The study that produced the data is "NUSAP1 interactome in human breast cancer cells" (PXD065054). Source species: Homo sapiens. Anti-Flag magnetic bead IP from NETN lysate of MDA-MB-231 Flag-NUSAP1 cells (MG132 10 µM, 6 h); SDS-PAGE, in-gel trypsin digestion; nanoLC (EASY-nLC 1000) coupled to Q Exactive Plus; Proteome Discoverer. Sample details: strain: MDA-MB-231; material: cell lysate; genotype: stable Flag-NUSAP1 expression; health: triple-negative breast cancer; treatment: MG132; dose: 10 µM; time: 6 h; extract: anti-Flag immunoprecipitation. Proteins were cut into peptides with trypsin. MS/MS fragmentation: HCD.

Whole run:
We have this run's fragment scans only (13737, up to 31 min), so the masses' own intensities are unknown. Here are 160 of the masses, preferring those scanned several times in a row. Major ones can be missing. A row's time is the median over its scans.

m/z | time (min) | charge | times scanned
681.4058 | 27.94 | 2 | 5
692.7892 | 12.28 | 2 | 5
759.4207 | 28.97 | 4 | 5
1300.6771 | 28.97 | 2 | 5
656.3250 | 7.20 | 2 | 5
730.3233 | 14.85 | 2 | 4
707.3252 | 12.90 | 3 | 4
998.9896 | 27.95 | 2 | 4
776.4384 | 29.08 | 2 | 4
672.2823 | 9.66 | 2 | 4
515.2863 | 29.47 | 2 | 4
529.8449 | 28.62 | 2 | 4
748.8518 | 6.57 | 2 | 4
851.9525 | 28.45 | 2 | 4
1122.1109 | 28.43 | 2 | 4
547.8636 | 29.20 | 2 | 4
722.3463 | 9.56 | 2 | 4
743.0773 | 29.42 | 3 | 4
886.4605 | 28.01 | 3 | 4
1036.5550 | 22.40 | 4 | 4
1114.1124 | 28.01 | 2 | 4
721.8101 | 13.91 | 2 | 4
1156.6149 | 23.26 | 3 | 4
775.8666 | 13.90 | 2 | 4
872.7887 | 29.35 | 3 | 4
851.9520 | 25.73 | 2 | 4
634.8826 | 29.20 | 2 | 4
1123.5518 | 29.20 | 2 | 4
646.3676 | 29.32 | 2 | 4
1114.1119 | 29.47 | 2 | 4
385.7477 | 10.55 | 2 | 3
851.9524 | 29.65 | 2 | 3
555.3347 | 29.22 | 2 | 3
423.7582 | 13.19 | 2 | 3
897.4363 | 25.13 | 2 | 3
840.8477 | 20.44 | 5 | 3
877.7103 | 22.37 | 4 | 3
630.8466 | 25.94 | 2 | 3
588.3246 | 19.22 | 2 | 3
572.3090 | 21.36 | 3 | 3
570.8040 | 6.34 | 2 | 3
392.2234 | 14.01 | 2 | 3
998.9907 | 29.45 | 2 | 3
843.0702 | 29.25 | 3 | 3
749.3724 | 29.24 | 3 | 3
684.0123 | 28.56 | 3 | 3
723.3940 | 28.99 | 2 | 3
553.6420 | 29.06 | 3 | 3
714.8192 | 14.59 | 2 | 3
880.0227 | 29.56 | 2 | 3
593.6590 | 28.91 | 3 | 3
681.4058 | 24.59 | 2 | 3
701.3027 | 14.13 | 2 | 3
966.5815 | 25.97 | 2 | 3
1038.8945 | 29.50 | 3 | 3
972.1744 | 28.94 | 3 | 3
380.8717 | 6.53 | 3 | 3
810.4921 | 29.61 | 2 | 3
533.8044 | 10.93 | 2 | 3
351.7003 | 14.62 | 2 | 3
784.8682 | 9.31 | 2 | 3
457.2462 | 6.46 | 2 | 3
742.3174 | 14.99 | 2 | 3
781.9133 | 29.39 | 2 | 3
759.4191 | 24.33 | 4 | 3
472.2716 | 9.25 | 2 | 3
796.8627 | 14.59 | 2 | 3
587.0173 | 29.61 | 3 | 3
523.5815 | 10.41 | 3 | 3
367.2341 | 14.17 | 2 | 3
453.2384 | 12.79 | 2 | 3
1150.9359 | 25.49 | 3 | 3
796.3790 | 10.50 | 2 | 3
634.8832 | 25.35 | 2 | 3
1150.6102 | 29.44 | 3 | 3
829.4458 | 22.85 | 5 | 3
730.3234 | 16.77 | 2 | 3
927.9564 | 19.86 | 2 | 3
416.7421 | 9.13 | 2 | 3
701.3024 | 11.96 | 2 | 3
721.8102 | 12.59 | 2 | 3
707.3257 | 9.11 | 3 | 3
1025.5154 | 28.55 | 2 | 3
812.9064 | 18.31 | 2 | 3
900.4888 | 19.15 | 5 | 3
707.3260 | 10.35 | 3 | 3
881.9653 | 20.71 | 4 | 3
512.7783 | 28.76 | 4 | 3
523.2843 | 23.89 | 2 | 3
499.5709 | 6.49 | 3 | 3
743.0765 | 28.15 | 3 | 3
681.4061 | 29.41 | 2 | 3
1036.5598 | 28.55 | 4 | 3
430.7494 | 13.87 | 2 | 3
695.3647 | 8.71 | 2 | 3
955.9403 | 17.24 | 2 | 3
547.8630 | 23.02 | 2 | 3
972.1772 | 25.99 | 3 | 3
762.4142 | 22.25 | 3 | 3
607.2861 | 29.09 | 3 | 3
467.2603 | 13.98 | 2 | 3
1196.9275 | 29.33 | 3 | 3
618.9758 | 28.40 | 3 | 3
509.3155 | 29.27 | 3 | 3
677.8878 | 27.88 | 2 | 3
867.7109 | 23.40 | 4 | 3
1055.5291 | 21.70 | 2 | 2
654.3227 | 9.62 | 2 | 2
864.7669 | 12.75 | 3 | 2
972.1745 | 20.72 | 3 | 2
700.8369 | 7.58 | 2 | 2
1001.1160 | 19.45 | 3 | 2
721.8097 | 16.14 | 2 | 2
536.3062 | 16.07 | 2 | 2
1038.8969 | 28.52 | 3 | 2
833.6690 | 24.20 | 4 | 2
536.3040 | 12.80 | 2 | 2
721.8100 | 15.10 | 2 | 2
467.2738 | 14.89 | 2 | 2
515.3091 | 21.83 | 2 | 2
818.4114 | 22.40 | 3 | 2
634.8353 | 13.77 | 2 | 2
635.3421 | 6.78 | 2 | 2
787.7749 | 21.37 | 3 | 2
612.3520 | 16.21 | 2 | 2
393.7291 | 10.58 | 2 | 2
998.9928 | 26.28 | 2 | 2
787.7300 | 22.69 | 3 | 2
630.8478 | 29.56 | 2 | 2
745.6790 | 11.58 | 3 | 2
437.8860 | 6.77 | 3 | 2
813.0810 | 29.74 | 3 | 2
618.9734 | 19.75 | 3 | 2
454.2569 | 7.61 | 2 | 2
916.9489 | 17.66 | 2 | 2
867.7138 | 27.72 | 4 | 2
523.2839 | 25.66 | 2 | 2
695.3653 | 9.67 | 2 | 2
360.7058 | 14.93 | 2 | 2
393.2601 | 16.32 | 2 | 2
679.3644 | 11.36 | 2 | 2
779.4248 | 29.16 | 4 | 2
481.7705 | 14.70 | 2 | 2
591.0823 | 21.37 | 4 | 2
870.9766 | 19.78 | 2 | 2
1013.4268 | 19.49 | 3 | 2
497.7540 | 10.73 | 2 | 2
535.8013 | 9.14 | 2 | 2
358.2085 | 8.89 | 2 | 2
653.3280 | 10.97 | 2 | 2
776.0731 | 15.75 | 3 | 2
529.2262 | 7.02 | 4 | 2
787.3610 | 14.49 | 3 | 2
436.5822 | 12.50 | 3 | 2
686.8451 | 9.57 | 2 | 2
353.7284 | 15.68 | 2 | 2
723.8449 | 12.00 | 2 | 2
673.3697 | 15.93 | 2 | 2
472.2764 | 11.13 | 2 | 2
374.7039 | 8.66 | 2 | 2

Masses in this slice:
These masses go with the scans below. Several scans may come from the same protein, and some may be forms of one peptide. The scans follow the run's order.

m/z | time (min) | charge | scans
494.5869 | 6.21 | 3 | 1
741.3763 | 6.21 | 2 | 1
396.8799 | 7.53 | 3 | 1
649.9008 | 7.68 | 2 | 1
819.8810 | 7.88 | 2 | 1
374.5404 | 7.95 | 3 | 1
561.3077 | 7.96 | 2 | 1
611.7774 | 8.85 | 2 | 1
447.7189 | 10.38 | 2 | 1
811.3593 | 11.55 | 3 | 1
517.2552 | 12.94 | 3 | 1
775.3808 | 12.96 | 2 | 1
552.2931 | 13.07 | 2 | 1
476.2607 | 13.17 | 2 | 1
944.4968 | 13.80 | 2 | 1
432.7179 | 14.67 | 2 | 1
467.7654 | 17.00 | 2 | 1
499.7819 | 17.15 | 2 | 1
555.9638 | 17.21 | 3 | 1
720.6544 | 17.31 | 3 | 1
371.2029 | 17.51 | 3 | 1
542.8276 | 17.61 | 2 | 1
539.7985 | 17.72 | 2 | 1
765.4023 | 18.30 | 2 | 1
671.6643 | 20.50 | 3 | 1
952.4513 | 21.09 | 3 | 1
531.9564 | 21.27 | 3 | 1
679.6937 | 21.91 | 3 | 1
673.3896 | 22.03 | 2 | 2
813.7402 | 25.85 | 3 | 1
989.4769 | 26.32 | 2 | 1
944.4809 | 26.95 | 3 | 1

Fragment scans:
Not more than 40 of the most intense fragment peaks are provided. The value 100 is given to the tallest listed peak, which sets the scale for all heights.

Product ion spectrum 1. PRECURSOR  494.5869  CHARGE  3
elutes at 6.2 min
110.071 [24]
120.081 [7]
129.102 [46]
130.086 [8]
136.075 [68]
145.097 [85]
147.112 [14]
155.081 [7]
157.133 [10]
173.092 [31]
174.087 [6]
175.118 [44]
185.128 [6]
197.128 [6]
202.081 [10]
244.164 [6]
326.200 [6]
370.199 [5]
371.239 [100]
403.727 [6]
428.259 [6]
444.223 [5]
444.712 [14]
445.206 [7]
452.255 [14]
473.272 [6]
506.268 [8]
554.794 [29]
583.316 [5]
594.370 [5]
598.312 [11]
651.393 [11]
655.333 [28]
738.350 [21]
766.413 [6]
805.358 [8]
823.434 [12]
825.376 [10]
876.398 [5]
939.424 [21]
Matched peaks: y3 = 371.239, a2 = 145.097, y1 = 175.118, b2 = 173.092, y11²⁺ = 554.794, y13²⁺ = 655.333, y12²⁺ = 598.312, int. NS = 202.081, y10²⁺ = 506.268, b2-H2O = 155.081, int. NS-CO = 174.087, int. PV = 197.128, y5 = 583.316
Assignment: TANSPGSGARPDPVR
Estimated probability: 99%
Source protein: Probable ATP-dependent RNA helicase DDX10 (DDX10, Q13206)
Another precursor seems to contribute: YGDGPRPPK, 2+, precursor 493.76. Ions: y1 = 147.112, y2 = 244.164, y5 = 594.370, y6 = 651.393, y7 = 766.413, y8 = 823.434

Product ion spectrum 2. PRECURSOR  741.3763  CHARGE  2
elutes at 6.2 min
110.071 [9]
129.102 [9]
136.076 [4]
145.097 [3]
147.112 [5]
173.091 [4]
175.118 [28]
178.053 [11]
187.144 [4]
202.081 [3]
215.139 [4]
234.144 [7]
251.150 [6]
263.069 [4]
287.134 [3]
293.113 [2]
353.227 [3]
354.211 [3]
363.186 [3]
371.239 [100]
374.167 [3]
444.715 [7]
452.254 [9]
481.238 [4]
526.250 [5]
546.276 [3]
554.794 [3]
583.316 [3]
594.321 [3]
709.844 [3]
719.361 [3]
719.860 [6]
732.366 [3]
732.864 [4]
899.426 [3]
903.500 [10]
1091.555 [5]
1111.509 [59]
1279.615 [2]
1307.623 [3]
The same neutral mass as scan 1, in a different charge state and at about the same time. The peaks in common include scan 1's b2, y1, y3, y5 and y11²⁺.
Matched peaks: y3 = 371.239, b12 = 1111.509, y1 = 175.118, y11-NH3 = 1091.555, b2 = 173.091, precursor-NH3²⁺ = 732.864, y3-H2O = 353.227, y11-NH3²⁺ = 546.276, y3-NH3 = 354.211, b3 = 287.134, precursor-H2O²⁺ = 732.366, y5 = 583.316, y11²⁺ = 554.794, int. NS = 202.081, b4 = 374.167, b10 = 899.426, a2 = 145.097, b14 = 1307.623
Assignment: TANSPGSGARPDPVR
Estimated probability: 90%
Source protein: Probable ATP-dependent RNA helicase DDX10 (DDX10, Q13206)

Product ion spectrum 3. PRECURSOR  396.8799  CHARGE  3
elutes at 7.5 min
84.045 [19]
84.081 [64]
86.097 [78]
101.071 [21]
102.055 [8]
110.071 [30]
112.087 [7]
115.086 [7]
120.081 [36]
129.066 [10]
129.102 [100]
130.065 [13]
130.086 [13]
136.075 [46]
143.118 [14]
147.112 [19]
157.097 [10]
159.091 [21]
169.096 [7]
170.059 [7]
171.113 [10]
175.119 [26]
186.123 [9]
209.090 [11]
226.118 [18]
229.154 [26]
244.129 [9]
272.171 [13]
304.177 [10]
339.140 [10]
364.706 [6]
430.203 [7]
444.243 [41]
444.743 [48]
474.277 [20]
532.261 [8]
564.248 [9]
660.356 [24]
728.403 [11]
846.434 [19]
Matched peaks: y1-H2O = 129.102, Imm-K-NH3 = 84.081, y5 = 660.356, Imm-W = 159.091, y4 = 474.277, y1 = 147.112, y6 = 846.434, y1-NH3 = 130.086, Imm-R-NH3 = 112.087
Assignment: VDKWWGNRK
Estimated probability: 90%
Source protein: Large ribosomal subunit protein uL6 (RPL9, P32969)

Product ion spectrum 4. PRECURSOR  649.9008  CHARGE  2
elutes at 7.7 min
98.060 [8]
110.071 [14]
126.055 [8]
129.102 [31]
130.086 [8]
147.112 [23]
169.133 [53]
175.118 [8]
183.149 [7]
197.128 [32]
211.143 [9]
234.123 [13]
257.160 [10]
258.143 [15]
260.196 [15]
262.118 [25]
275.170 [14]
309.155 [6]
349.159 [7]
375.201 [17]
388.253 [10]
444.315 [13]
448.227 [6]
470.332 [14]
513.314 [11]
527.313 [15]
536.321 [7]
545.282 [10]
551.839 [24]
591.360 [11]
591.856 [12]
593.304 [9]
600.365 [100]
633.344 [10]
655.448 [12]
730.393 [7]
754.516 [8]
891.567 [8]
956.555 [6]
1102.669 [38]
Matched peaks: y11²⁺ = 600.365, a2 = 169.133, y10 = 1102.669, b2 = 197.128, y1-H2O = 129.102, y10²⁺ = 551.839, y1 = 147.112, y2 = 260.196, Imm-H = 110.071, y4 = 470.332, y11-NH3²⁺ = 591.856, y6 = 655.448, b5 = 545.282, int. PNHVGK = 633.344, int. PL = 211.143, y1-NH3 = 130.086, y7 = 754.516, y8 = 891.567, int. PNH = 349.159, int. PL-CO = 183.149, int. PNHV = 448.227, int. PPN = 309.155
Assignment: VPPNHVGKPLLK
Estimated probability: 99%
Source protein: Protein FAM98A (FAM98A, Q8NCA5)

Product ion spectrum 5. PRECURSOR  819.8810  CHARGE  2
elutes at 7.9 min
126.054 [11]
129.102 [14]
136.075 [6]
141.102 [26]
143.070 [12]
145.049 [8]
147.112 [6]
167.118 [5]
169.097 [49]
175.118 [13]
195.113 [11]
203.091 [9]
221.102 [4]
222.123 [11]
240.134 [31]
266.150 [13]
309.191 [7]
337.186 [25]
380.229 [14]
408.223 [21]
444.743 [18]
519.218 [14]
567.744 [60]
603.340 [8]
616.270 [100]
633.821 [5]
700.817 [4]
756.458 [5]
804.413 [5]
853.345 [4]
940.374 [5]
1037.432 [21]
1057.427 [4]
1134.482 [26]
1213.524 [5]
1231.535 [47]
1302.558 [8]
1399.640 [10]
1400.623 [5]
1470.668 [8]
Matched peaks: no ion series assigned
Assignment: unidentified

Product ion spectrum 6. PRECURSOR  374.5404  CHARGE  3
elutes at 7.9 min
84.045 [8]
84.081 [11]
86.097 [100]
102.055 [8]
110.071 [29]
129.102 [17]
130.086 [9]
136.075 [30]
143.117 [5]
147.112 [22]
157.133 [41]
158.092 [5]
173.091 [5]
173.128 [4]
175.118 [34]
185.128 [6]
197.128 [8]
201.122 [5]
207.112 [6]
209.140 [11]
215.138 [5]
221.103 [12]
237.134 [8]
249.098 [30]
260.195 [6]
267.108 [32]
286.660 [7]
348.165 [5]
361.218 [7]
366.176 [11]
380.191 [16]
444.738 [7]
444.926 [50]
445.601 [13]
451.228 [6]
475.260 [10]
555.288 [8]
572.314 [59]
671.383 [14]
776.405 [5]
Matched peaks: Imm-L/I = 86.097, y5 = 572.314, a2 = 157.133, y1 = 175.118, int. EH = 267.108, int. EH-H2O = 249.098, Imm-H = 110.071, int. LEH = 380.191, y6 = 671.383, int. HV-CO = 209.140, int. EHV = 366.176, y4 = 475.260, int. HV = 237.134, Imm-E-H2O = 84.045, y5-NH3 = 555.288, Imm-E = 102.055, int. VP = 197.128, y3 = 361.218, y5²⁺ = 286.660, b4 = 451.228, b2 = 185.128, int. EHV-H2O = 348.165, y1-NH3 = 158.092
Assignment: ALEHVPNSVR
Estimated probability: 99%
Source protein: Pre-mRNA-processing factor 6 (PRPF6, O94906)

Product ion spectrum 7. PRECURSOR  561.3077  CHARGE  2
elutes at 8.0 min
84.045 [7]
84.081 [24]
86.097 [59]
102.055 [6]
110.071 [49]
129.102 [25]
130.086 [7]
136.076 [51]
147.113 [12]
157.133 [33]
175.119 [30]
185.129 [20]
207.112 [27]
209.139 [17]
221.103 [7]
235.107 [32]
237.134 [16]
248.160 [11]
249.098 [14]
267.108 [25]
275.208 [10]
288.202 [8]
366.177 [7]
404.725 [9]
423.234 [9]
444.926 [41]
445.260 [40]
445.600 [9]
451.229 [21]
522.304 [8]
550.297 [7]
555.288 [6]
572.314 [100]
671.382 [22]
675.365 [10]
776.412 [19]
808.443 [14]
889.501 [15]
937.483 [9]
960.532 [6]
Same neutral mass as scan 6, in a different charge state and at about the same time. The peaks in common include scan 6's b2, b4, y1, y5 and y6.
Matched peaks: y5 = 572.314, Imm-L/I = 86.097, Imm-H = 110.071, a2 = 157.133, y1 = 175.119, int. EH = 267.108, y6 = 671.382, b4 = 451.229, b2 = 185.129, int. HV-CO = 209.139, int. HV = 237.134, int. EH-H2O = 249.098, y7 = 808.443, y7²⁺ = 404.725, y8 = 937.483, a4 = 423.234, a5 = 522.304, int. EHV = 366.177, Imm-E-H2O = 84.045, b5 = 550.297, Imm-E = 102.055, y5-NH3 = 555.288
Assignment: ALEHVPNSVR
Estimated probability: 99%
Source protein: Pre-mRNA-processing factor 6 (PRPF6, O94906)

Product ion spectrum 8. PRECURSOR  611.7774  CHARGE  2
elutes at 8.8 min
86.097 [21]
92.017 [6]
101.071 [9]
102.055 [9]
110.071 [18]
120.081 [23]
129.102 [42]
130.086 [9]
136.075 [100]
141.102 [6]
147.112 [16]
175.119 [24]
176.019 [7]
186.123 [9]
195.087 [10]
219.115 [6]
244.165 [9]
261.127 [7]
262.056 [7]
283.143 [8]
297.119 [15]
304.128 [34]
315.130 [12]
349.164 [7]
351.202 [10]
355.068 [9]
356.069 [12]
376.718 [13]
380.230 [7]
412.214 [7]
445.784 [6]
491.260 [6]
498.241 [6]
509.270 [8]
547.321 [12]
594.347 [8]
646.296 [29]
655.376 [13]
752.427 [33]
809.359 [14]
Matched peaks: Imm-Y = 136.075, y5 = 646.296, y1 = 175.119, b3-H2O = 297.119, y6 = 809.359, b3 = 315.130, a1 = 102.055, y2 = 349.164
Assignment: EANVYPAEC[+71.0371]R
Estimated probability: 90%
Source protein: DNA-directed RNA polymerase I subunit RPA2 (POLR1B, Q9H9Y6)

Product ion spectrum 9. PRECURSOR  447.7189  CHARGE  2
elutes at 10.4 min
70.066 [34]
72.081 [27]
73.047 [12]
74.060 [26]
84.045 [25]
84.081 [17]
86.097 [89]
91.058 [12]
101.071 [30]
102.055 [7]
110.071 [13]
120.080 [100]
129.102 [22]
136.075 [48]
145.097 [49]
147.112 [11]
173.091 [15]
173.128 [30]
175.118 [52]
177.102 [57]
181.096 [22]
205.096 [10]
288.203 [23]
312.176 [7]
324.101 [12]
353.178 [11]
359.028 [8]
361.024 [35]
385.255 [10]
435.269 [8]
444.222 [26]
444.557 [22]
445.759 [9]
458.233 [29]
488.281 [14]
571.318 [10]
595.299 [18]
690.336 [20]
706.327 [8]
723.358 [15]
Matched peaks: Imm-F = 120.080, Imm-L/I = 86.097, a2 = 177.102, y1 = 175.118, Imm-E-H2O = 84.045, y2 = 288.203, y6 = 690.336, y4 = 488.281, b2 = 205.096, Imm-E = 102.055
Assignment: GFSDAEIR
Estimated probability: 98%
Source protein: Chromodomain-helicase-DNA-binding protein 1 (CHD1, O14646)

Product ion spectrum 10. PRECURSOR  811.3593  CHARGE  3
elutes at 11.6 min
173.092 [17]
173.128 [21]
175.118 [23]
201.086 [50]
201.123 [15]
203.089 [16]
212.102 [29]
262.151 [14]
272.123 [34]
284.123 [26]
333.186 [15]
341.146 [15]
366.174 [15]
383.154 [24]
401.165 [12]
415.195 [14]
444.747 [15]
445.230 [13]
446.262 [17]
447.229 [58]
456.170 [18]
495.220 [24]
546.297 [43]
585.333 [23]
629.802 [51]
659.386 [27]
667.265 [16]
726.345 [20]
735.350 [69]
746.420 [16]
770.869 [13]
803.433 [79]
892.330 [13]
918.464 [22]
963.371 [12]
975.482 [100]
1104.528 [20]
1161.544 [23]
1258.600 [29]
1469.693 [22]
Matched peaks: y10 = 975.482, y8 = 803.433, y16²⁺ = 735.350, y4 = 447.229, y13²⁺ = 629.802, b2 = 201.086, y5 = 546.297, b3 = 272.123, y13 = 1258.600, int. PGG = 212.102, y6 = 659.386, int. PGE = 284.123, b4-H2O = 383.154, int. PGGPGE = 495.220, y1 = 175.118, y12 = 1161.544, y16 = 1469.693, y9 = 918.464, int. SL-CO = 173.128, y16-H2O²⁺ = 726.345, y11 = 1104.528, int. PGEGD = 456.170, a2 = 173.092, y7 = 746.420, y3 = 333.186, int. GPGE = 341.146, int. SL = 201.123, int. PGGPG = 366.174, y2 = 262.151, b9 = 892.330, y17²⁺ = 770.869, b10 = 963.371, b4 = 401.165
Assignment: EAAEAESGM[+15.9949]APGGPGEGDGSLVNASR
Estimated probability: 99%
Source protein: Isoform 2 of ATP-dependent RNA helicase DHX30 (DHX30, Q7L2E3-2)

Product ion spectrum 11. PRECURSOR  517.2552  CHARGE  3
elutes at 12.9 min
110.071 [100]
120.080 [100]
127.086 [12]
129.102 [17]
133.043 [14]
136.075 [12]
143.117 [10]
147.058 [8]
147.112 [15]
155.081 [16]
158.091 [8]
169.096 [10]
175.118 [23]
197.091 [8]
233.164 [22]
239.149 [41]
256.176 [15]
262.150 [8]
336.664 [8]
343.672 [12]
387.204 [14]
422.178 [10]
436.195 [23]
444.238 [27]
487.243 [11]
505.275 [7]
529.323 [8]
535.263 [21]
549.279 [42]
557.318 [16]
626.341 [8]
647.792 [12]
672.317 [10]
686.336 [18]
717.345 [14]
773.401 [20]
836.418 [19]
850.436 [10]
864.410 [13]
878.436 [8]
Matched peaks: b2-NH3²⁺ = 120.080, Imm-H = 110.071, y4 = 549.279, b2-NH3 = 239.149, y1 = 175.118, y3 = 436.195, a7 = 836.418, y5 = 686.336, b5 = 557.318, int. PG = 155.081, b2 = 256.176, b6 = 717.345, Imm-C(cam) = 133.043, b7 = 864.410, y10²⁺ = 647.792, y5²⁺ = 343.672, int. PG-CO = 127.086, y1-NH3 = 158.091, y2 = 262.150, a5 = 529.323
Assignment: VRPGFC[+57.0215]FHLC[+71.0371]SR
Estimated probability: 90%
Source protein: ATP-dependent RNA helicase A (DHX9, Q08211)

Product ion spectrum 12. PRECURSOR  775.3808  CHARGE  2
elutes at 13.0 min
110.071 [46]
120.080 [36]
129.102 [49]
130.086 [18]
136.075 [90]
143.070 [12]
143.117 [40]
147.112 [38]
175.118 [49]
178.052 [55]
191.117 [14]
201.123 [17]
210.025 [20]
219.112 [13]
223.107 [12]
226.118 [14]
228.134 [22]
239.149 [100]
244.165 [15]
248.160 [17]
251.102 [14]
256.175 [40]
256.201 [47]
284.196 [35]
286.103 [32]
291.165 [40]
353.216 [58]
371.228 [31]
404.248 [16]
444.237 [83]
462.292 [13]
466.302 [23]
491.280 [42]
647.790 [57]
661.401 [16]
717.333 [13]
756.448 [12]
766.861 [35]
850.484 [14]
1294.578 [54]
Matched peaks: no ion series assigned
Assignment: none found

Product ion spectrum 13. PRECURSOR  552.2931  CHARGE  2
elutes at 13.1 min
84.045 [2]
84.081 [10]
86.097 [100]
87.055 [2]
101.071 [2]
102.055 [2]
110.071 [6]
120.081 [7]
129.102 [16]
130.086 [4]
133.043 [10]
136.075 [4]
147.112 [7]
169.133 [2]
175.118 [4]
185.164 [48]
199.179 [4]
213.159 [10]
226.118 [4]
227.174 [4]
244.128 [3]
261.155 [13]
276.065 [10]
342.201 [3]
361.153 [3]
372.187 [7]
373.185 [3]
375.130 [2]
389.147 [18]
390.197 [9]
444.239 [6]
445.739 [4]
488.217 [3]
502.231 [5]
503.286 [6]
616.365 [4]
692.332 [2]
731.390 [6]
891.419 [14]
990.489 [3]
Matched peaks: Imm-L/I = 86.097, a2 = 185.164, int. C[+57.0215]DL = 389.147, y1-H2O = 129.102, y7 = 891.419, y2 = 261.155, Imm-C(cam) = 133.043, b2 = 213.159, int. C[+57.0215]D = 276.065, Imm-K-NH3 = 84.081, y3 = 390.197, y1 = 147.112, y3-H2O = 372.187, y6 = 731.390, y4 = 503.286, int. C[+57.0215]DLI = 502.231, y1-NH3 = 130.086, y5 = 616.365, int. LI-CO = 199.179, int. LI = 227.174, y8 = 990.489, y2-NH3 = 244.128, b4 = 488.217, b3 = 373.185, int. DLI = 342.201, Imm-E = 102.055, Imm-E-H2O = 84.045, int. VC[+57.0215]D = 375.130, Imm-N = 87.055
Assignment: IVC[+57.0215]DLIENK
Estimated probability: 99%
Source protein: Unconventional myosin-Ie (MYO1E, Q12965)

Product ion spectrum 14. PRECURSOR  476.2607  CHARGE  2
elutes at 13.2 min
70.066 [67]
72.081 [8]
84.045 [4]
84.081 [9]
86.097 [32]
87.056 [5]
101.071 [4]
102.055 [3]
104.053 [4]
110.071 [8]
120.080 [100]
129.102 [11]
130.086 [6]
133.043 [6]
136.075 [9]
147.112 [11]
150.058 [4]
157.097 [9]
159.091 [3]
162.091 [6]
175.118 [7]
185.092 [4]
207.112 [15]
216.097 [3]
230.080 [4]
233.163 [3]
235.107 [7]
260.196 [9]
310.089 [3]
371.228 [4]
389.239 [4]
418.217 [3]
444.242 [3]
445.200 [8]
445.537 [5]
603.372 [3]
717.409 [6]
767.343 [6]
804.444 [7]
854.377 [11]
Matched peaks: Imm-F = 120.080, Imm-L/I = 86.097, a2 = 207.112, y1 = 147.112, y1-H2O = 129.102, Imm-K-NH3 = 84.081, y2 = 260.196, y7 = 804.444, b2 = 235.107, y6 = 717.409, y1-NH3 = 130.086, Imm-N = 87.056, y3-H2O = 371.228, y3 = 389.239, Imm-E-H2O = 84.045, Imm-E = 102.055, int. NT = 216.097, y5 = 603.372
Assignment: FSNTLELK
Estimated probability: 99%
Source protein: Unconventional myosin-Ie (MYO1E, Q12965)

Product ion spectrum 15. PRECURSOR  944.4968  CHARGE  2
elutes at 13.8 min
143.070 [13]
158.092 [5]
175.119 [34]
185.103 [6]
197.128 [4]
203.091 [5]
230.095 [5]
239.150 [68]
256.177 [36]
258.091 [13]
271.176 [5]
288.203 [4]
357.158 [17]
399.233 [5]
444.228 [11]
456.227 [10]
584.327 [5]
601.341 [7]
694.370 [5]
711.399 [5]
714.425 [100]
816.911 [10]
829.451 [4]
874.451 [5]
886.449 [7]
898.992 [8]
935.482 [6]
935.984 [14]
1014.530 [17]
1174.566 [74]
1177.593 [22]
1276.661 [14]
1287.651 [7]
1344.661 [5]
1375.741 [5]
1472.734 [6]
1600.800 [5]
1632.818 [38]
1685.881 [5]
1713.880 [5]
Matched peaks: y6 = 714.425, b11 = 1174.566, b2-NH3 = 239.150, y15 = 1632.818, b2 = 256.177, y1 = 175.119, y11 = 1177.593, y10 = 1014.530, int. PC[+57.0215]V = 357.158, precursor-NH3²⁺ = 935.984, y12 = 1276.661, int. PC[+57.0215] = 258.091, int. PC[+57.0215]VV = 456.227, y15²⁺ = 816.911, b12 = 1287.651, y5 = 601.341, y16-NH3²⁺ = 886.449, b14 = 1472.734, precursor-H2O²⁺ = 935.482, int. PC[+57.0215]-CO = 230.095, b6 = 711.399, b7 = 874.451, b13 = 1344.661, b16 = 1713.880, y13 = 1375.741, y1-NH3 = 158.092, y3-NH3 = 399.233, b15 = 1600.800, y2-NH3 = 271.176, a16 = 1685.881, b6-NH3 = 694.370, y7 = 829.451, y2 = 288.203
Assignment: VRPC[+57.0215]VVYGGADIGQQIR
Estimated probability: 99%
Source protein: ATP-dependent RNA helicase DDX3X (DDX3X, O00571) (or a close relative)

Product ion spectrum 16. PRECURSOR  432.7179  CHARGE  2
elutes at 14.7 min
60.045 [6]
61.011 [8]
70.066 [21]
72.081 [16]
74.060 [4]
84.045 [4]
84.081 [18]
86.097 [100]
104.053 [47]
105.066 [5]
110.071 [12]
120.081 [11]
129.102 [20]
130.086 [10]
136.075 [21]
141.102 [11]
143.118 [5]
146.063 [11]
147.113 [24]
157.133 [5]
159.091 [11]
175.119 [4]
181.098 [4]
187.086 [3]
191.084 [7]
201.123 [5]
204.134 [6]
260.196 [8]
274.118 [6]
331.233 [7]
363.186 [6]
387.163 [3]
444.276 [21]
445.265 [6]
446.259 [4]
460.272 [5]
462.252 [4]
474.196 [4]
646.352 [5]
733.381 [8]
Matched peaks: Imm-L/I = 86.097, Imm-M = 104.053, y1 = 147.113, y1-H2O = 129.102, Imm-K-NH3 = 84.081, Imm-W = 159.091, y1-NH3 = 130.086, y2 = 260.196, y6 = 733.381, y3 = 331.233, a2 = 191.084, Imm-S = 60.045, int. SW = 274.118, y4 = 460.272, y5 = 646.352, int. SWEA = 474.196, Imm-E-H2O = 84.045, int. WEA = 387.163
Assignment: MSWEALK
Estimated probability: 99%
Source protein: Pre-mRNA-splicing factor CWC22 homolog (CWC22, Q9HCG8)

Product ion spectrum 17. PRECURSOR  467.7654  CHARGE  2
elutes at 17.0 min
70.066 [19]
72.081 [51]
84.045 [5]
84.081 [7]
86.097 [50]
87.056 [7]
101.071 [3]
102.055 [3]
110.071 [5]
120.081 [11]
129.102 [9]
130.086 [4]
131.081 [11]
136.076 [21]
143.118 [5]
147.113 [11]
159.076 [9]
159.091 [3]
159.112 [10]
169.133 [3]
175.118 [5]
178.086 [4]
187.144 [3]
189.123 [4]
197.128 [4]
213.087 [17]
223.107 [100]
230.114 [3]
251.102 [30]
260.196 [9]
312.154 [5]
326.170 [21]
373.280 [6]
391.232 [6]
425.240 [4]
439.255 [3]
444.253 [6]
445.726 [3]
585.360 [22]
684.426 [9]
Matched peaks: a2 = 223.107, Imm-V = 72.081, Imm-L/I = 86.097, b2 = 251.102, y5 = 585.360, int. PDI = 326.170, Imm-Y = 136.076, Imm-P = 70.066, int. PD = 213.087, y1 = 147.113, y6 = 684.426, y2 = 260.196, y1-H2O = 129.102, Imm-K-NH3 = 84.081, y3 = 373.280, int. VPD = 312.154, y1-NH3 = 130.086, int. VP = 197.128, int. VPDI = 425.240, int. PDIL = 439.255, int. VP-CO = 169.133
Assignment: SYVPDILK
Estimated probability: 98%
Source protein: WD repeat-containing protein 3 (WDR3, Q9UNX4)

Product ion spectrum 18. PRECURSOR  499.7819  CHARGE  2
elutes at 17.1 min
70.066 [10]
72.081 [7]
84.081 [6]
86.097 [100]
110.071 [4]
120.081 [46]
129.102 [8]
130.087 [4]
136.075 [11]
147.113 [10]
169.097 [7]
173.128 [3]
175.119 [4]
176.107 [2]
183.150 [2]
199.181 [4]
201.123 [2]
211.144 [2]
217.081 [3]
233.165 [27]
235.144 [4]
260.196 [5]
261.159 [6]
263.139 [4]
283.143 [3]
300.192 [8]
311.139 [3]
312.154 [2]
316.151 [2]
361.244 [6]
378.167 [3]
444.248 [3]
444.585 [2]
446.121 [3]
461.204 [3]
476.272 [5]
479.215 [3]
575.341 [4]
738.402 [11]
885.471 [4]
Matched peaks: Imm-L/I = 86.097, Imm-F = 120.081, a2 = 233.165, Imm-Y = 136.075, y6 = 738.402, y1 = 147.113, y1-H2O = 129.102, Imm-V = 72.081, y3 = 361.244, Imm-K-NH3 = 84.081, b2 = 261.159, y4 = 476.272, y2 = 260.196, int. YV = 263.139, y5 = 575.341, int. YV-CO = 235.144, y7 = 885.471, y1-NH3 = 130.087, int. FY-CO = 283.143, int. DT = 217.081, int. YVD = 378.167, int. YVDT = 479.215, int. FY = 311.139, int. VDT = 316.151
Assignment: IFYVDTLK
Estimated probability: 99%
Source protein: WD repeat-containing protein 3 (WDR3, Q9UNX4)

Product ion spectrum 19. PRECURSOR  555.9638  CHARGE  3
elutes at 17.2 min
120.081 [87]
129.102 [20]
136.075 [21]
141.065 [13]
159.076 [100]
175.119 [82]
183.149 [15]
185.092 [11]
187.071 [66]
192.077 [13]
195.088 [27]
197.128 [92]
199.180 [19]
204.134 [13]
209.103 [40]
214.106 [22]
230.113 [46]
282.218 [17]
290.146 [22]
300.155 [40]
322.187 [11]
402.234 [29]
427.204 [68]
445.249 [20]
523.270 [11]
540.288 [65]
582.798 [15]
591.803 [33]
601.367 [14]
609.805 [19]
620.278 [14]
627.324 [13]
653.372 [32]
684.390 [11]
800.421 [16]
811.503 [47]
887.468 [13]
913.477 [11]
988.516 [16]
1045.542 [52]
Matched peaks: a2 = 159.076, Imm-F = 120.081, y1 = 175.119, y3 = 427.204, b2 = 187.071, y4 = 540.288, y9 = 1045.542, b3 = 300.155, int. AH = 209.103, y10²⁺ = 591.803, y5 = 653.372, int. HG = 195.088, y3²⁺ = 214.106, y2 = 290.146, y8 = 988.516, y10-H2O²⁺ = 582.798, y11²⁺ = 627.324, y7 = 887.468, y9²⁺ = 523.270, int. LAH = 322.187
Assignment: DALLAHGTSFLLHDR
Estimated probability: 99%
Source protein: DNA-directed RNA polymerase I subunit RPA2 (POLR1B, Q9H9Y6)

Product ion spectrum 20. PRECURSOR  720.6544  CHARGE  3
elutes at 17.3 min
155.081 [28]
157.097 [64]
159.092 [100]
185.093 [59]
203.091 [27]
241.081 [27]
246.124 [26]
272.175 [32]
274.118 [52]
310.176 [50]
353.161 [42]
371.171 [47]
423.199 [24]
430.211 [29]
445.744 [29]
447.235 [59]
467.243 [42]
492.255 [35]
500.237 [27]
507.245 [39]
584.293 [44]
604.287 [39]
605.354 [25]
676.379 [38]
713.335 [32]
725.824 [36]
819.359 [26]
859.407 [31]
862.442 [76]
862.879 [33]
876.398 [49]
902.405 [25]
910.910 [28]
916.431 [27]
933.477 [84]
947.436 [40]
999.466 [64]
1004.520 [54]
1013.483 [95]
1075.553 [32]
Matched peaks: Imm-W = 159.092, y3 = 447.235, y2 = 310.176, y6 = 876.398, int. PSW = 371.171, y4 = 584.293, int. PSW-H2O = 353.161, y7 = 947.436, y11²⁺ = 725.824, y5 = 713.335, y3-NH3 = 430.211, y14²⁺ = 910.910, b2 = 241.081
Assignment: [-17.0265]-QEVPSWLENM[+15.9949]AYEHHYK
Estimated probability: 99%
Source protein: ATP-dependent RNA helicase DDX3X (DDX3X, O00571) (or a close relative)

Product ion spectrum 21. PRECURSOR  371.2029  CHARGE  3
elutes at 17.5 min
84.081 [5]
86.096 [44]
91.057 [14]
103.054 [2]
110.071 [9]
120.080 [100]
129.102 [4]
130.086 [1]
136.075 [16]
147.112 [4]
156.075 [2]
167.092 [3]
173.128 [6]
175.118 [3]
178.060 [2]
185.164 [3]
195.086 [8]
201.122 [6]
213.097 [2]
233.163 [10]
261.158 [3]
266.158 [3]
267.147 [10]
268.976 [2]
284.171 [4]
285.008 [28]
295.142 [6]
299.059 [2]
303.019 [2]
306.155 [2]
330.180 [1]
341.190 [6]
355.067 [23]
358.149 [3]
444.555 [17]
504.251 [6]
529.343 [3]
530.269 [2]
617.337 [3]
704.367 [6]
Matched peaks: Imm-F = 120.080, Imm-L/I = 86.096, Imm-Y = 136.075, int. FL-CO = 233.163, a2 = 267.147, Imm-H = 110.071, int. GH = 195.086, y6 = 704.367, y4 = 504.251, b2 = 295.142, int. LS-CO = 173.128, y3 = 341.190, int. LS = 201.122, Imm-K-NH3 = 84.081, y1 = 147.112, y2 = 284.171, y1-H2O = 129.102, int. GH-CO = 167.092, y2-H2O = 266.158, int. YGH = 358.149, int. FL = 261.158, y5 = 617.337, y1-NH3 = 130.086
Assignment: FFLSLYGHK
Estimated probability: 99%
Source protein: WD repeat-containing protein 3 (WDR3, Q9UNX4)

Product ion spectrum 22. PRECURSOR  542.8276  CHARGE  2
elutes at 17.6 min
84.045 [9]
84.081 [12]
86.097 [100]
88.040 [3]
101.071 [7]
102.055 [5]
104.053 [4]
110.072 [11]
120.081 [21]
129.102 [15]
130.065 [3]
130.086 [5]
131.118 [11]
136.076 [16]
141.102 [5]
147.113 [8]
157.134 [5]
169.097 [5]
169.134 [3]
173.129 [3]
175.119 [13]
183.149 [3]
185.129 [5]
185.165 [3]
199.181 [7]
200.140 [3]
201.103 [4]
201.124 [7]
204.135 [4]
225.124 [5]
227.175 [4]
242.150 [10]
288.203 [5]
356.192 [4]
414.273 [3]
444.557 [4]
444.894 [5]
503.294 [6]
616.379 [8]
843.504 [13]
Matched peaks: Imm-L/I = 86.097, y7 = 843.504, y1 = 175.119, b2 = 242.150, Imm-Q-NH3 = 84.045, y5 = 616.379, int. LS = 201.124, int. IL-CO = 199.181, Imm-Q = 101.071, y4 = 503.294, b2-NH3 = 225.124, y2 = 288.203, b3 = 356.192, int. IL = 227.175, int. LS-CO = 173.129
Assignment: LQNILSQLR
Estimated probability: 99%
Source protein: Chromodomain-helicase-DNA-binding protein 1-like (CHD1L, Q86WJ1)

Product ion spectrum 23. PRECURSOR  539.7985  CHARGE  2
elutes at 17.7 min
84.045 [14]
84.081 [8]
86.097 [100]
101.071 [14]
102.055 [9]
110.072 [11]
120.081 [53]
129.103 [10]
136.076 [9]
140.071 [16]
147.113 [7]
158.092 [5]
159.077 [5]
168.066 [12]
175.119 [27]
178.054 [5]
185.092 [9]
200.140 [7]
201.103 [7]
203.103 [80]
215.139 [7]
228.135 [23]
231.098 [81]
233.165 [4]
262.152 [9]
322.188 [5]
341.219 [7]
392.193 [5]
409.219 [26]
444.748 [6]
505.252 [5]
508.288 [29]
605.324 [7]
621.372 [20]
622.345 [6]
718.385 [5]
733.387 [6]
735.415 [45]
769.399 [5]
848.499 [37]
Matched peaks: Imm-L/I = 86.097, b2 = 231.098, a2 = 203.103, Imm-F = 120.081, y6 = 735.415, y7 = 848.499, y4 = 508.288, y1 = 175.119, y3 = 409.219, int. IN = 228.135, y5 = 621.372, Imm-E-H2O = 84.045, Imm-E = 102.055, int. INL = 341.219, int. IN-CO = 200.140, y1-NH3 = 158.092, y3-NH3 = 392.193, y6-NH3 = 718.385, y2 = 322.188
Assignment: TEINLVSFR
Estimated probability: 99%
Source protein: Pre-mRNA-splicing factor CWC22 homolog (CWC22, Q9HCG8)

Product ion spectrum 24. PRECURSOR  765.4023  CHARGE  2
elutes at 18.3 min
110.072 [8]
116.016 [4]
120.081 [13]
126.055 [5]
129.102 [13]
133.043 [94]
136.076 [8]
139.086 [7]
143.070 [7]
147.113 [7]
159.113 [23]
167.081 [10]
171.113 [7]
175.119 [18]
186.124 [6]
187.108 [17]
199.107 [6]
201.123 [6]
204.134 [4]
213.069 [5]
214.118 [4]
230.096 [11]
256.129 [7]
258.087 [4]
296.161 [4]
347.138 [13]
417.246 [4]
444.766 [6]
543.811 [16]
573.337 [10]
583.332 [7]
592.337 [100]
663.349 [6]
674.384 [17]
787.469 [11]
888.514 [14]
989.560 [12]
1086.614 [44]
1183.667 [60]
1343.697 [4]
Matched peaks: y11²⁺ = 592.337, Imm-C(cam) = 133.043, y11 = 1183.667, y10 = 1086.614, a2 = 159.113, y1 = 175.119, y6 = 674.384, b2 = 187.108, y10²⁺ = 543.811, y8 = 888.514, b3 = 347.138, y9 = 989.560, y7 = 787.469, y5 = 573.337, int. PT-CO = 171.113, y11-H2O²⁺ = 583.332, int. PT = 199.107, y12-H2O²⁺ = 663.349, int. PPT = 296.161, y12 = 1343.697, y3 = 417.246
Assignment: SVC[+57.0215]PPTTLTGVLER
Estimated probability: 99%
Source protein: Transcriptional repressor NF-X1 (NFX1, Q12986)

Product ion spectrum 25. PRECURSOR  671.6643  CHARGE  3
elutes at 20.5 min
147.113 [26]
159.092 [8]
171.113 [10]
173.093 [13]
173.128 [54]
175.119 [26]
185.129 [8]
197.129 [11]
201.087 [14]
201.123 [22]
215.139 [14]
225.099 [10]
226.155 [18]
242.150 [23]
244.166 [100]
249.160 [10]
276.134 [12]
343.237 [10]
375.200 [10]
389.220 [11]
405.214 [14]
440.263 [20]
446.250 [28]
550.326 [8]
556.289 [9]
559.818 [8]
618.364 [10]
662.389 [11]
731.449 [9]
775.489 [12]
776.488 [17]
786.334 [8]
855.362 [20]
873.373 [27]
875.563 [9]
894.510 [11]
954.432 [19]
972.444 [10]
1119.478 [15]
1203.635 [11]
Matched peaks: y2 = 244.166, a2 = 173.128, b8 = 873.373, y1 = 147.113, int. LQ = 242.150, b2 = 201.123, b8-H2O = 855.362, b9-H2O = 954.432, y2-H2O = 226.155, b10 = 1119.478, int. YLQ = 405.214, int. QF = 276.134, y7 = 894.510, int. LQF = 389.220, int. VP = 197.129, b9 = 972.444, y5 = 618.364, y3 = 343.237, y6 = 731.449, b5 = 556.289, b7 = 786.334
Assignment: SLFAHDDSVM[+15.9949]YLQFVPK
Estimated probability: 99%
Source protein: WD repeat-containing protein 3 (WDR3, Q9UNX4)

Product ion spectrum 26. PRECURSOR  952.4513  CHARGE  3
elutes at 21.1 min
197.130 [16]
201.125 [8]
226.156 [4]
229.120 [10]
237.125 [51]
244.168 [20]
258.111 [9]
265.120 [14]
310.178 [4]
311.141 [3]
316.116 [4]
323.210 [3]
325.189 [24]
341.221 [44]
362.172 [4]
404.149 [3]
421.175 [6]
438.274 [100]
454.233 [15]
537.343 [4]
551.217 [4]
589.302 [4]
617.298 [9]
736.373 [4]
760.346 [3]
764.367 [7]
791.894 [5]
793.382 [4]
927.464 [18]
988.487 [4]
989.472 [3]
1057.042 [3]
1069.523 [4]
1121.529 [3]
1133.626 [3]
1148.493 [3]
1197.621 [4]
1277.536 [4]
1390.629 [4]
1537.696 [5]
Matched peaks: y4 = 438.274, a2 = 237.125, y3 = 341.221, int. PVQ = 325.189, y2 = 244.168, int. PV = 197.130, int. PVQE = 454.233, b2 = 265.120, int. PVQEY = 617.298, int. QE = 258.111, int. PVQEYF = 764.367, int. QEY = 421.175, b5 = 589.302, y10 = 1197.621, b3 = 362.172, y5 = 537.343, y17²⁺ = 1069.523, y2-H2O = 226.156, y13²⁺ = 793.382, y10-CH4SO = 1133.626, y3-H2O = 323.210, int. YF = 311.141
Assignment: TYPVQEYFLEDC[+57.0215]IQM[+15.9949]THFVPPPK
Estimated probability: 90%
Source protein: ATP-dependent RNA helicase A (DHX9, Q08211)

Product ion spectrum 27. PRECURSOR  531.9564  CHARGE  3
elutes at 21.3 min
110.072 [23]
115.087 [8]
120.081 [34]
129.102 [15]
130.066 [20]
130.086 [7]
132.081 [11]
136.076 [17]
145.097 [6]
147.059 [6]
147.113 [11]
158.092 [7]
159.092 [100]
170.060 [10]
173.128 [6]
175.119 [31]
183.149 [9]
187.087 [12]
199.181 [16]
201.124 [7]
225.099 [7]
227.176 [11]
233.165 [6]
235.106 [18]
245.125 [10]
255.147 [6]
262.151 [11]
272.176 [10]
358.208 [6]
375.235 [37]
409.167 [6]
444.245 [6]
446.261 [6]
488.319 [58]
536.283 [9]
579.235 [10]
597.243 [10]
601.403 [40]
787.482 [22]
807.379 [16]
Matched peaks: Imm-W = 159.092, y4 = 488.319, y5 = 601.403, y3 = 375.235, y1 = 175.119, Imm-H = 110.072, y6 = 787.482, b7 = 807.379, int. LL-CO = 199.181, y2 = 262.151, int. LL = 227.176, b5-H2O = 579.235, y2-NH3 = 245.125, b5 = 597.243, int. LS = 201.124, int. HS = 225.099, y1-NH3 = 158.092, int. LS-CO = 173.128, a1 = 147.059, b3 = 409.167, y3-NH3 = 358.208
Assignment: C[+71.0371]PHSTPLWLLLSR
Estimated probability: 70%
Source protein: Pre-mRNA-processing factor 6 (PRPF6, O94906), if the peptide is right

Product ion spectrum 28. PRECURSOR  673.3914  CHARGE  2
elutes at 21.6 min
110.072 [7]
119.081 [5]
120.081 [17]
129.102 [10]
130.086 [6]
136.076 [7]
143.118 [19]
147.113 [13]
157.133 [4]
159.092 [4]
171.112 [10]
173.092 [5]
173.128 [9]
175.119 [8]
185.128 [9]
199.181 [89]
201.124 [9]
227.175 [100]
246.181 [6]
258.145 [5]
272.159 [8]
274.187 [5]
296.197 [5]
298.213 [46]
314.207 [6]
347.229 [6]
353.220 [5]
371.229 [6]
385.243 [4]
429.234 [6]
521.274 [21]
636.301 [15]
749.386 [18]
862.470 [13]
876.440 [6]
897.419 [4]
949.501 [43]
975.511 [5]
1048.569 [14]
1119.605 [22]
Matched peaks: b2 = 227.175, a2 = 199.181, b3 = 298.213, y8 = 949.501, y10 = 1119.605, y4 = 521.274, int. AV-CO = 143.118, y6 = 749.386, y5 = 636.301, y9 = 1048.569, y7 = 862.470, y1 = 147.113, int. AV = 171.112, y1-H2O = 129.102, int. LA = 185.128, int. SL-CO = 173.128, int. SL = 201.124, y3 = 347.229, y2 = 246.181, y1-NH3 = 130.086, int. SLL = 314.207, int. LAVS = 371.229, int. SLLD = 429.234, int. AVS = 258.145, int. SLL-H2O = 296.197, int. LA-CO = 157.133
Assignment: LLAVSLLDC[+71.0371]TVK
Estimated probability: 90%
Source protein: WD repeat-containing protein 3 (WDR3, Q9UNX4)

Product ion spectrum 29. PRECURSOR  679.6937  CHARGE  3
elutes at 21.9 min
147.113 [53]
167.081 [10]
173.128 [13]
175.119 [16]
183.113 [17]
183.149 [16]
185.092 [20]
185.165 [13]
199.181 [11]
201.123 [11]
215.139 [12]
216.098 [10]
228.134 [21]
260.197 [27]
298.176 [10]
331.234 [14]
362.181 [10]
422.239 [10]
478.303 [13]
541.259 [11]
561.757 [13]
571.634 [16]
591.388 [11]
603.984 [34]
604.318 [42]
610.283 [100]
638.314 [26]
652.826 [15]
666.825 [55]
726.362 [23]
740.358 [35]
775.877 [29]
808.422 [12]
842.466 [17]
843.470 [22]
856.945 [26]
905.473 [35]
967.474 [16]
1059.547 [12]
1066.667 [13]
Matched peaks: y1 = 147.113, y16³⁺ M+1 = 604.318, y16²⁺ = 905.473, y16³⁺ = 603.984, y2 = 260.197, int. PPSIQD = 638.314, y15²⁺ = 856.945, y7 = 843.470, b3 = 228.134, y3 = 331.234, y4 = 478.303, y14²⁺ = 808.422, y9 = 1059.547, y5 = 591.388, int. PSIQD = 541.259, int. PSI = 298.176, b5 = 422.239
Assignment: GAVPPSIQDLTDHDLFAIK
Estimated probability: 99%
Source protein: Splicing factor, arginine/serine-rich 19 (SCAF1, Q9H7N4)

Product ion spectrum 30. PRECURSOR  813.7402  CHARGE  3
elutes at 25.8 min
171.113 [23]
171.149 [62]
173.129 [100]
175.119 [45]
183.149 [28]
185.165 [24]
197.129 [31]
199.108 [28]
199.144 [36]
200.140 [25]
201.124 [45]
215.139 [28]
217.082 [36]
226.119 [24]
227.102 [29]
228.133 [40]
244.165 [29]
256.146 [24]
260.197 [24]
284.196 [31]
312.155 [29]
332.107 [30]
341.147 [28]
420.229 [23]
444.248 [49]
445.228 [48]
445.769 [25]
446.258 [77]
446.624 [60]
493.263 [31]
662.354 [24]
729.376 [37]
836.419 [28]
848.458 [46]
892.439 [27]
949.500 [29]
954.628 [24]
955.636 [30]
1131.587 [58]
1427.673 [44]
Matched peaks: y9 = 1131.587, y7 = 848.458, b6 = 729.376, b7 = 892.439, y2 = 260.197, y5 = 662.354, y3 = 420.229
Assignment: M[+15.9949]FAHLLYTDSLPWSVLEC[+57.0215]IK
Estimated probability: 90%
Source protein: Pre-mRNA-splicing factor CWC22 homolog (CWC22, Q9HCG8)

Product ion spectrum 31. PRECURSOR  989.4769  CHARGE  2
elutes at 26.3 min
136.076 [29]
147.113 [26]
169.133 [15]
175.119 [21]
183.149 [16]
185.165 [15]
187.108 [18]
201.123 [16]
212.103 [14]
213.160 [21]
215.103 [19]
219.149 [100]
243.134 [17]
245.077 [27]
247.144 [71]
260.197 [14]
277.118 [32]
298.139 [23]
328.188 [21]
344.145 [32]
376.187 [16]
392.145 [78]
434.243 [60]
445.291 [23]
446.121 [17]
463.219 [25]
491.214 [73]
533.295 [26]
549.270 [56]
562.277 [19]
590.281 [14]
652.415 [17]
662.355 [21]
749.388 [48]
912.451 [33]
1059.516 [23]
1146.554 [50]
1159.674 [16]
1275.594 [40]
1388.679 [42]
Matched peaks: a2 = 219.149, int. FED = 392.145, b4 = 491.214, b2 = 247.144, y3 = 434.243, y4 = 549.270, y9 = 1146.554, y6 = 749.388, y11 = 1388.679, y10 = 1275.594, y7 = 912.451, int. EDV = 344.145, int. FE = 277.118, Imm-Y = 136.076, int. ED = 245.077, y1 = 147.113, a4 = 463.219, y8 = 1059.516, int. DVL = 328.188, int. VL = 213.160, y5 = 662.355, int. DV = 215.103, int. DV-CO = 187.108, int. LE = 243.134, b3 = 376.187, int. SI = 201.123, int. VL-CO = 185.165, b5 = 590.281, y2 = 260.197
Assignment: VFEDVLESFYSIDC[+71.0371]IK
Estimated probability: 90%
Source protein: PAX3- and PAX7-binding protein 1 (PAXBP1, Q9Y5B6)

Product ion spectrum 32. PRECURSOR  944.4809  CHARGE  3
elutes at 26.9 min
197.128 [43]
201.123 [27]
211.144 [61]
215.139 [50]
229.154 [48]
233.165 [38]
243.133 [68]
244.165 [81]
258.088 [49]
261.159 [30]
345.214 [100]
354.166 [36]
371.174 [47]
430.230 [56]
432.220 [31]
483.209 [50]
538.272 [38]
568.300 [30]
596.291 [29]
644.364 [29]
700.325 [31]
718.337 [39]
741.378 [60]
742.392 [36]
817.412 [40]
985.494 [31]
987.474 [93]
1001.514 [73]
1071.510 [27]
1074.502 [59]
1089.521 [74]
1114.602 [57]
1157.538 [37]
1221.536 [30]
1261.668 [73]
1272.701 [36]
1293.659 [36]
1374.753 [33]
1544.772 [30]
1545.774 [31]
Matched peaks: y8 = 987.474, y9 = 1074.502, y10-CH4SO = 1157.538, y13 M+1 = 1545.774, y3 = 432.220, y13 = 1544.772, y10 = 1221.536
Assignment: EFGAGPLFNQILPLLM[+15.9949]SPTLEDQER
Estimated probability: 60%
Source protein: Splicing factor 3B subunit 1 (SF3B1, O75533), if the peptide is right

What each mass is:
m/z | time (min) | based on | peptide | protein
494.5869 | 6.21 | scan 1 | TANSPGSGARPDPVR | DDX10
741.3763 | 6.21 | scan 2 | TANSPGSGARPDPVR | DDX10
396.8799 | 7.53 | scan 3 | VDKWWGNRK | RPL9
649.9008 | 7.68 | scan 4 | VPPNHVGKPLLK | FAM98A
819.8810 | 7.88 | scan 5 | unknown | -
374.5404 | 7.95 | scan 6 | ALEHVPNSVR | PRPF6
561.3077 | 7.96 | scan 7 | ALEHVPNSVR | PRPF6
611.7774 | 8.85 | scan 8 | EANVYPAEC[+71.0371]R | POLR1B
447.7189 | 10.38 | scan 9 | GFSDAEIR | CHD1
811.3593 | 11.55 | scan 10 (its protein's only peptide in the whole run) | EAAEAESGM[+15.9949]APGGPGEGDGSLVNASR | DHX30 (rests on one peptide)
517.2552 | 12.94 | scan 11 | VRPGFC[+57.0215]FHLC[+71.0371]SR | DHX9
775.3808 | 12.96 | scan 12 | unknown | -
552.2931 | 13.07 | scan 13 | IVC[+57.0215]DLIENK | MYO1E
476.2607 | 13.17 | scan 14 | FSNTLELK | MYO1E
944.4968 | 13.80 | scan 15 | VRPC[+57.0215]VVYGGADIGQQIR | DDX3X (or a close relative)
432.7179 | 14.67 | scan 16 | MSWEALK | CWC22
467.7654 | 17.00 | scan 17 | SYVPDILK | WDR3
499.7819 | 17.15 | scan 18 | IFYVDTLK | WDR3
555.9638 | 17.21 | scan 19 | DALLAHGTSFLLHDR | POLR1B
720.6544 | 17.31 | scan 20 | [-17.0265]-QEVPSWLENM[+15.9949]AYEHHYK | DDX3X (or a close relative)
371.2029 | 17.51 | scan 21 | FFLSLYGHK | WDR3
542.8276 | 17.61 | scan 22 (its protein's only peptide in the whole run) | LQNILSQLR | CHD1L (rests on one peptide)
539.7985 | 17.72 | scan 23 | TEINLVSFR | CWC22
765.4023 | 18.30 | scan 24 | SVC[+57.0215]PPTTLTGVLER | NFX1
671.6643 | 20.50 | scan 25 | SLFAHDDSVM[+15.9949]YLQFVPK | WDR3
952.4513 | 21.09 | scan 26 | TYPVQEYFLEDC[+57.0215]IQM[+15.9949]THFVPPPK | DHX9
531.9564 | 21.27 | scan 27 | C[+71.0371]PHSTPLWLLLSR (uncertain) | PRPF6, if the peptide is right
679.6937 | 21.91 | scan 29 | GAVPPSIQDLTDHDLFAIK | SCAF1
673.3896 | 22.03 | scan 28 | LLAVSLLDC[+71.0371]TVK | WDR3
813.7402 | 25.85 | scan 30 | M[+15.9949]FAHLLYTDSLPWSVLEC[+57.0215]IK | CWC22
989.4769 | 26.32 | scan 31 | VFEDVLESFYSIDC[+71.0371]IK | PAXBP1
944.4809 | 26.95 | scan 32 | EFGAGPLFNQILPLLM[+15.9949]SPTLEDQER (uncertain) | SF3B1, if the peptide is right

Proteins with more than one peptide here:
- Scans 8 and 19: 2 peptides of DNA-directed RNA polymerase I subunit RPA2 (POLR1B, Q9H9Y6). These scans cover residues 95-104 and 1043-1057 of its 1135 residues.
- Scans 11 and 26: 2 peptides of ATP-dependent RNA helicase A (DHX9, Q08211). These scans cover residues 567-589 and 768-779 of its 1270 residues.
- Scans 13 and 14: 2 peptides of Unconventional myosin-Ie (MYO1E, Q12965). These scans cover residues 445-453 and 873-880 of its 1108 residues.
- Scans 15 and 20: 2 peptides of ATP-dependent RNA helicase DDX3X (DDX3X, O00571). These scans cover residues 295-311 and 565-581 of its 662 residues. Each could also come from a close relative.
- Scans 16, 23 and 30: 3 peptides of Pre-mRNA-splicing factor CWC22 homolog (CWC22, Q9HCG8). These scans cover residues 157-163, 448-456 and 550-569 of its 908 residues.
- Scans 17, 18, 21, 25 and 28: 5 peptides of WD repeat-containing protein 3 (WDR3, Q9UNX4). These scans cover residues 563-591, 628-644 and 830-837 of its 943 residues.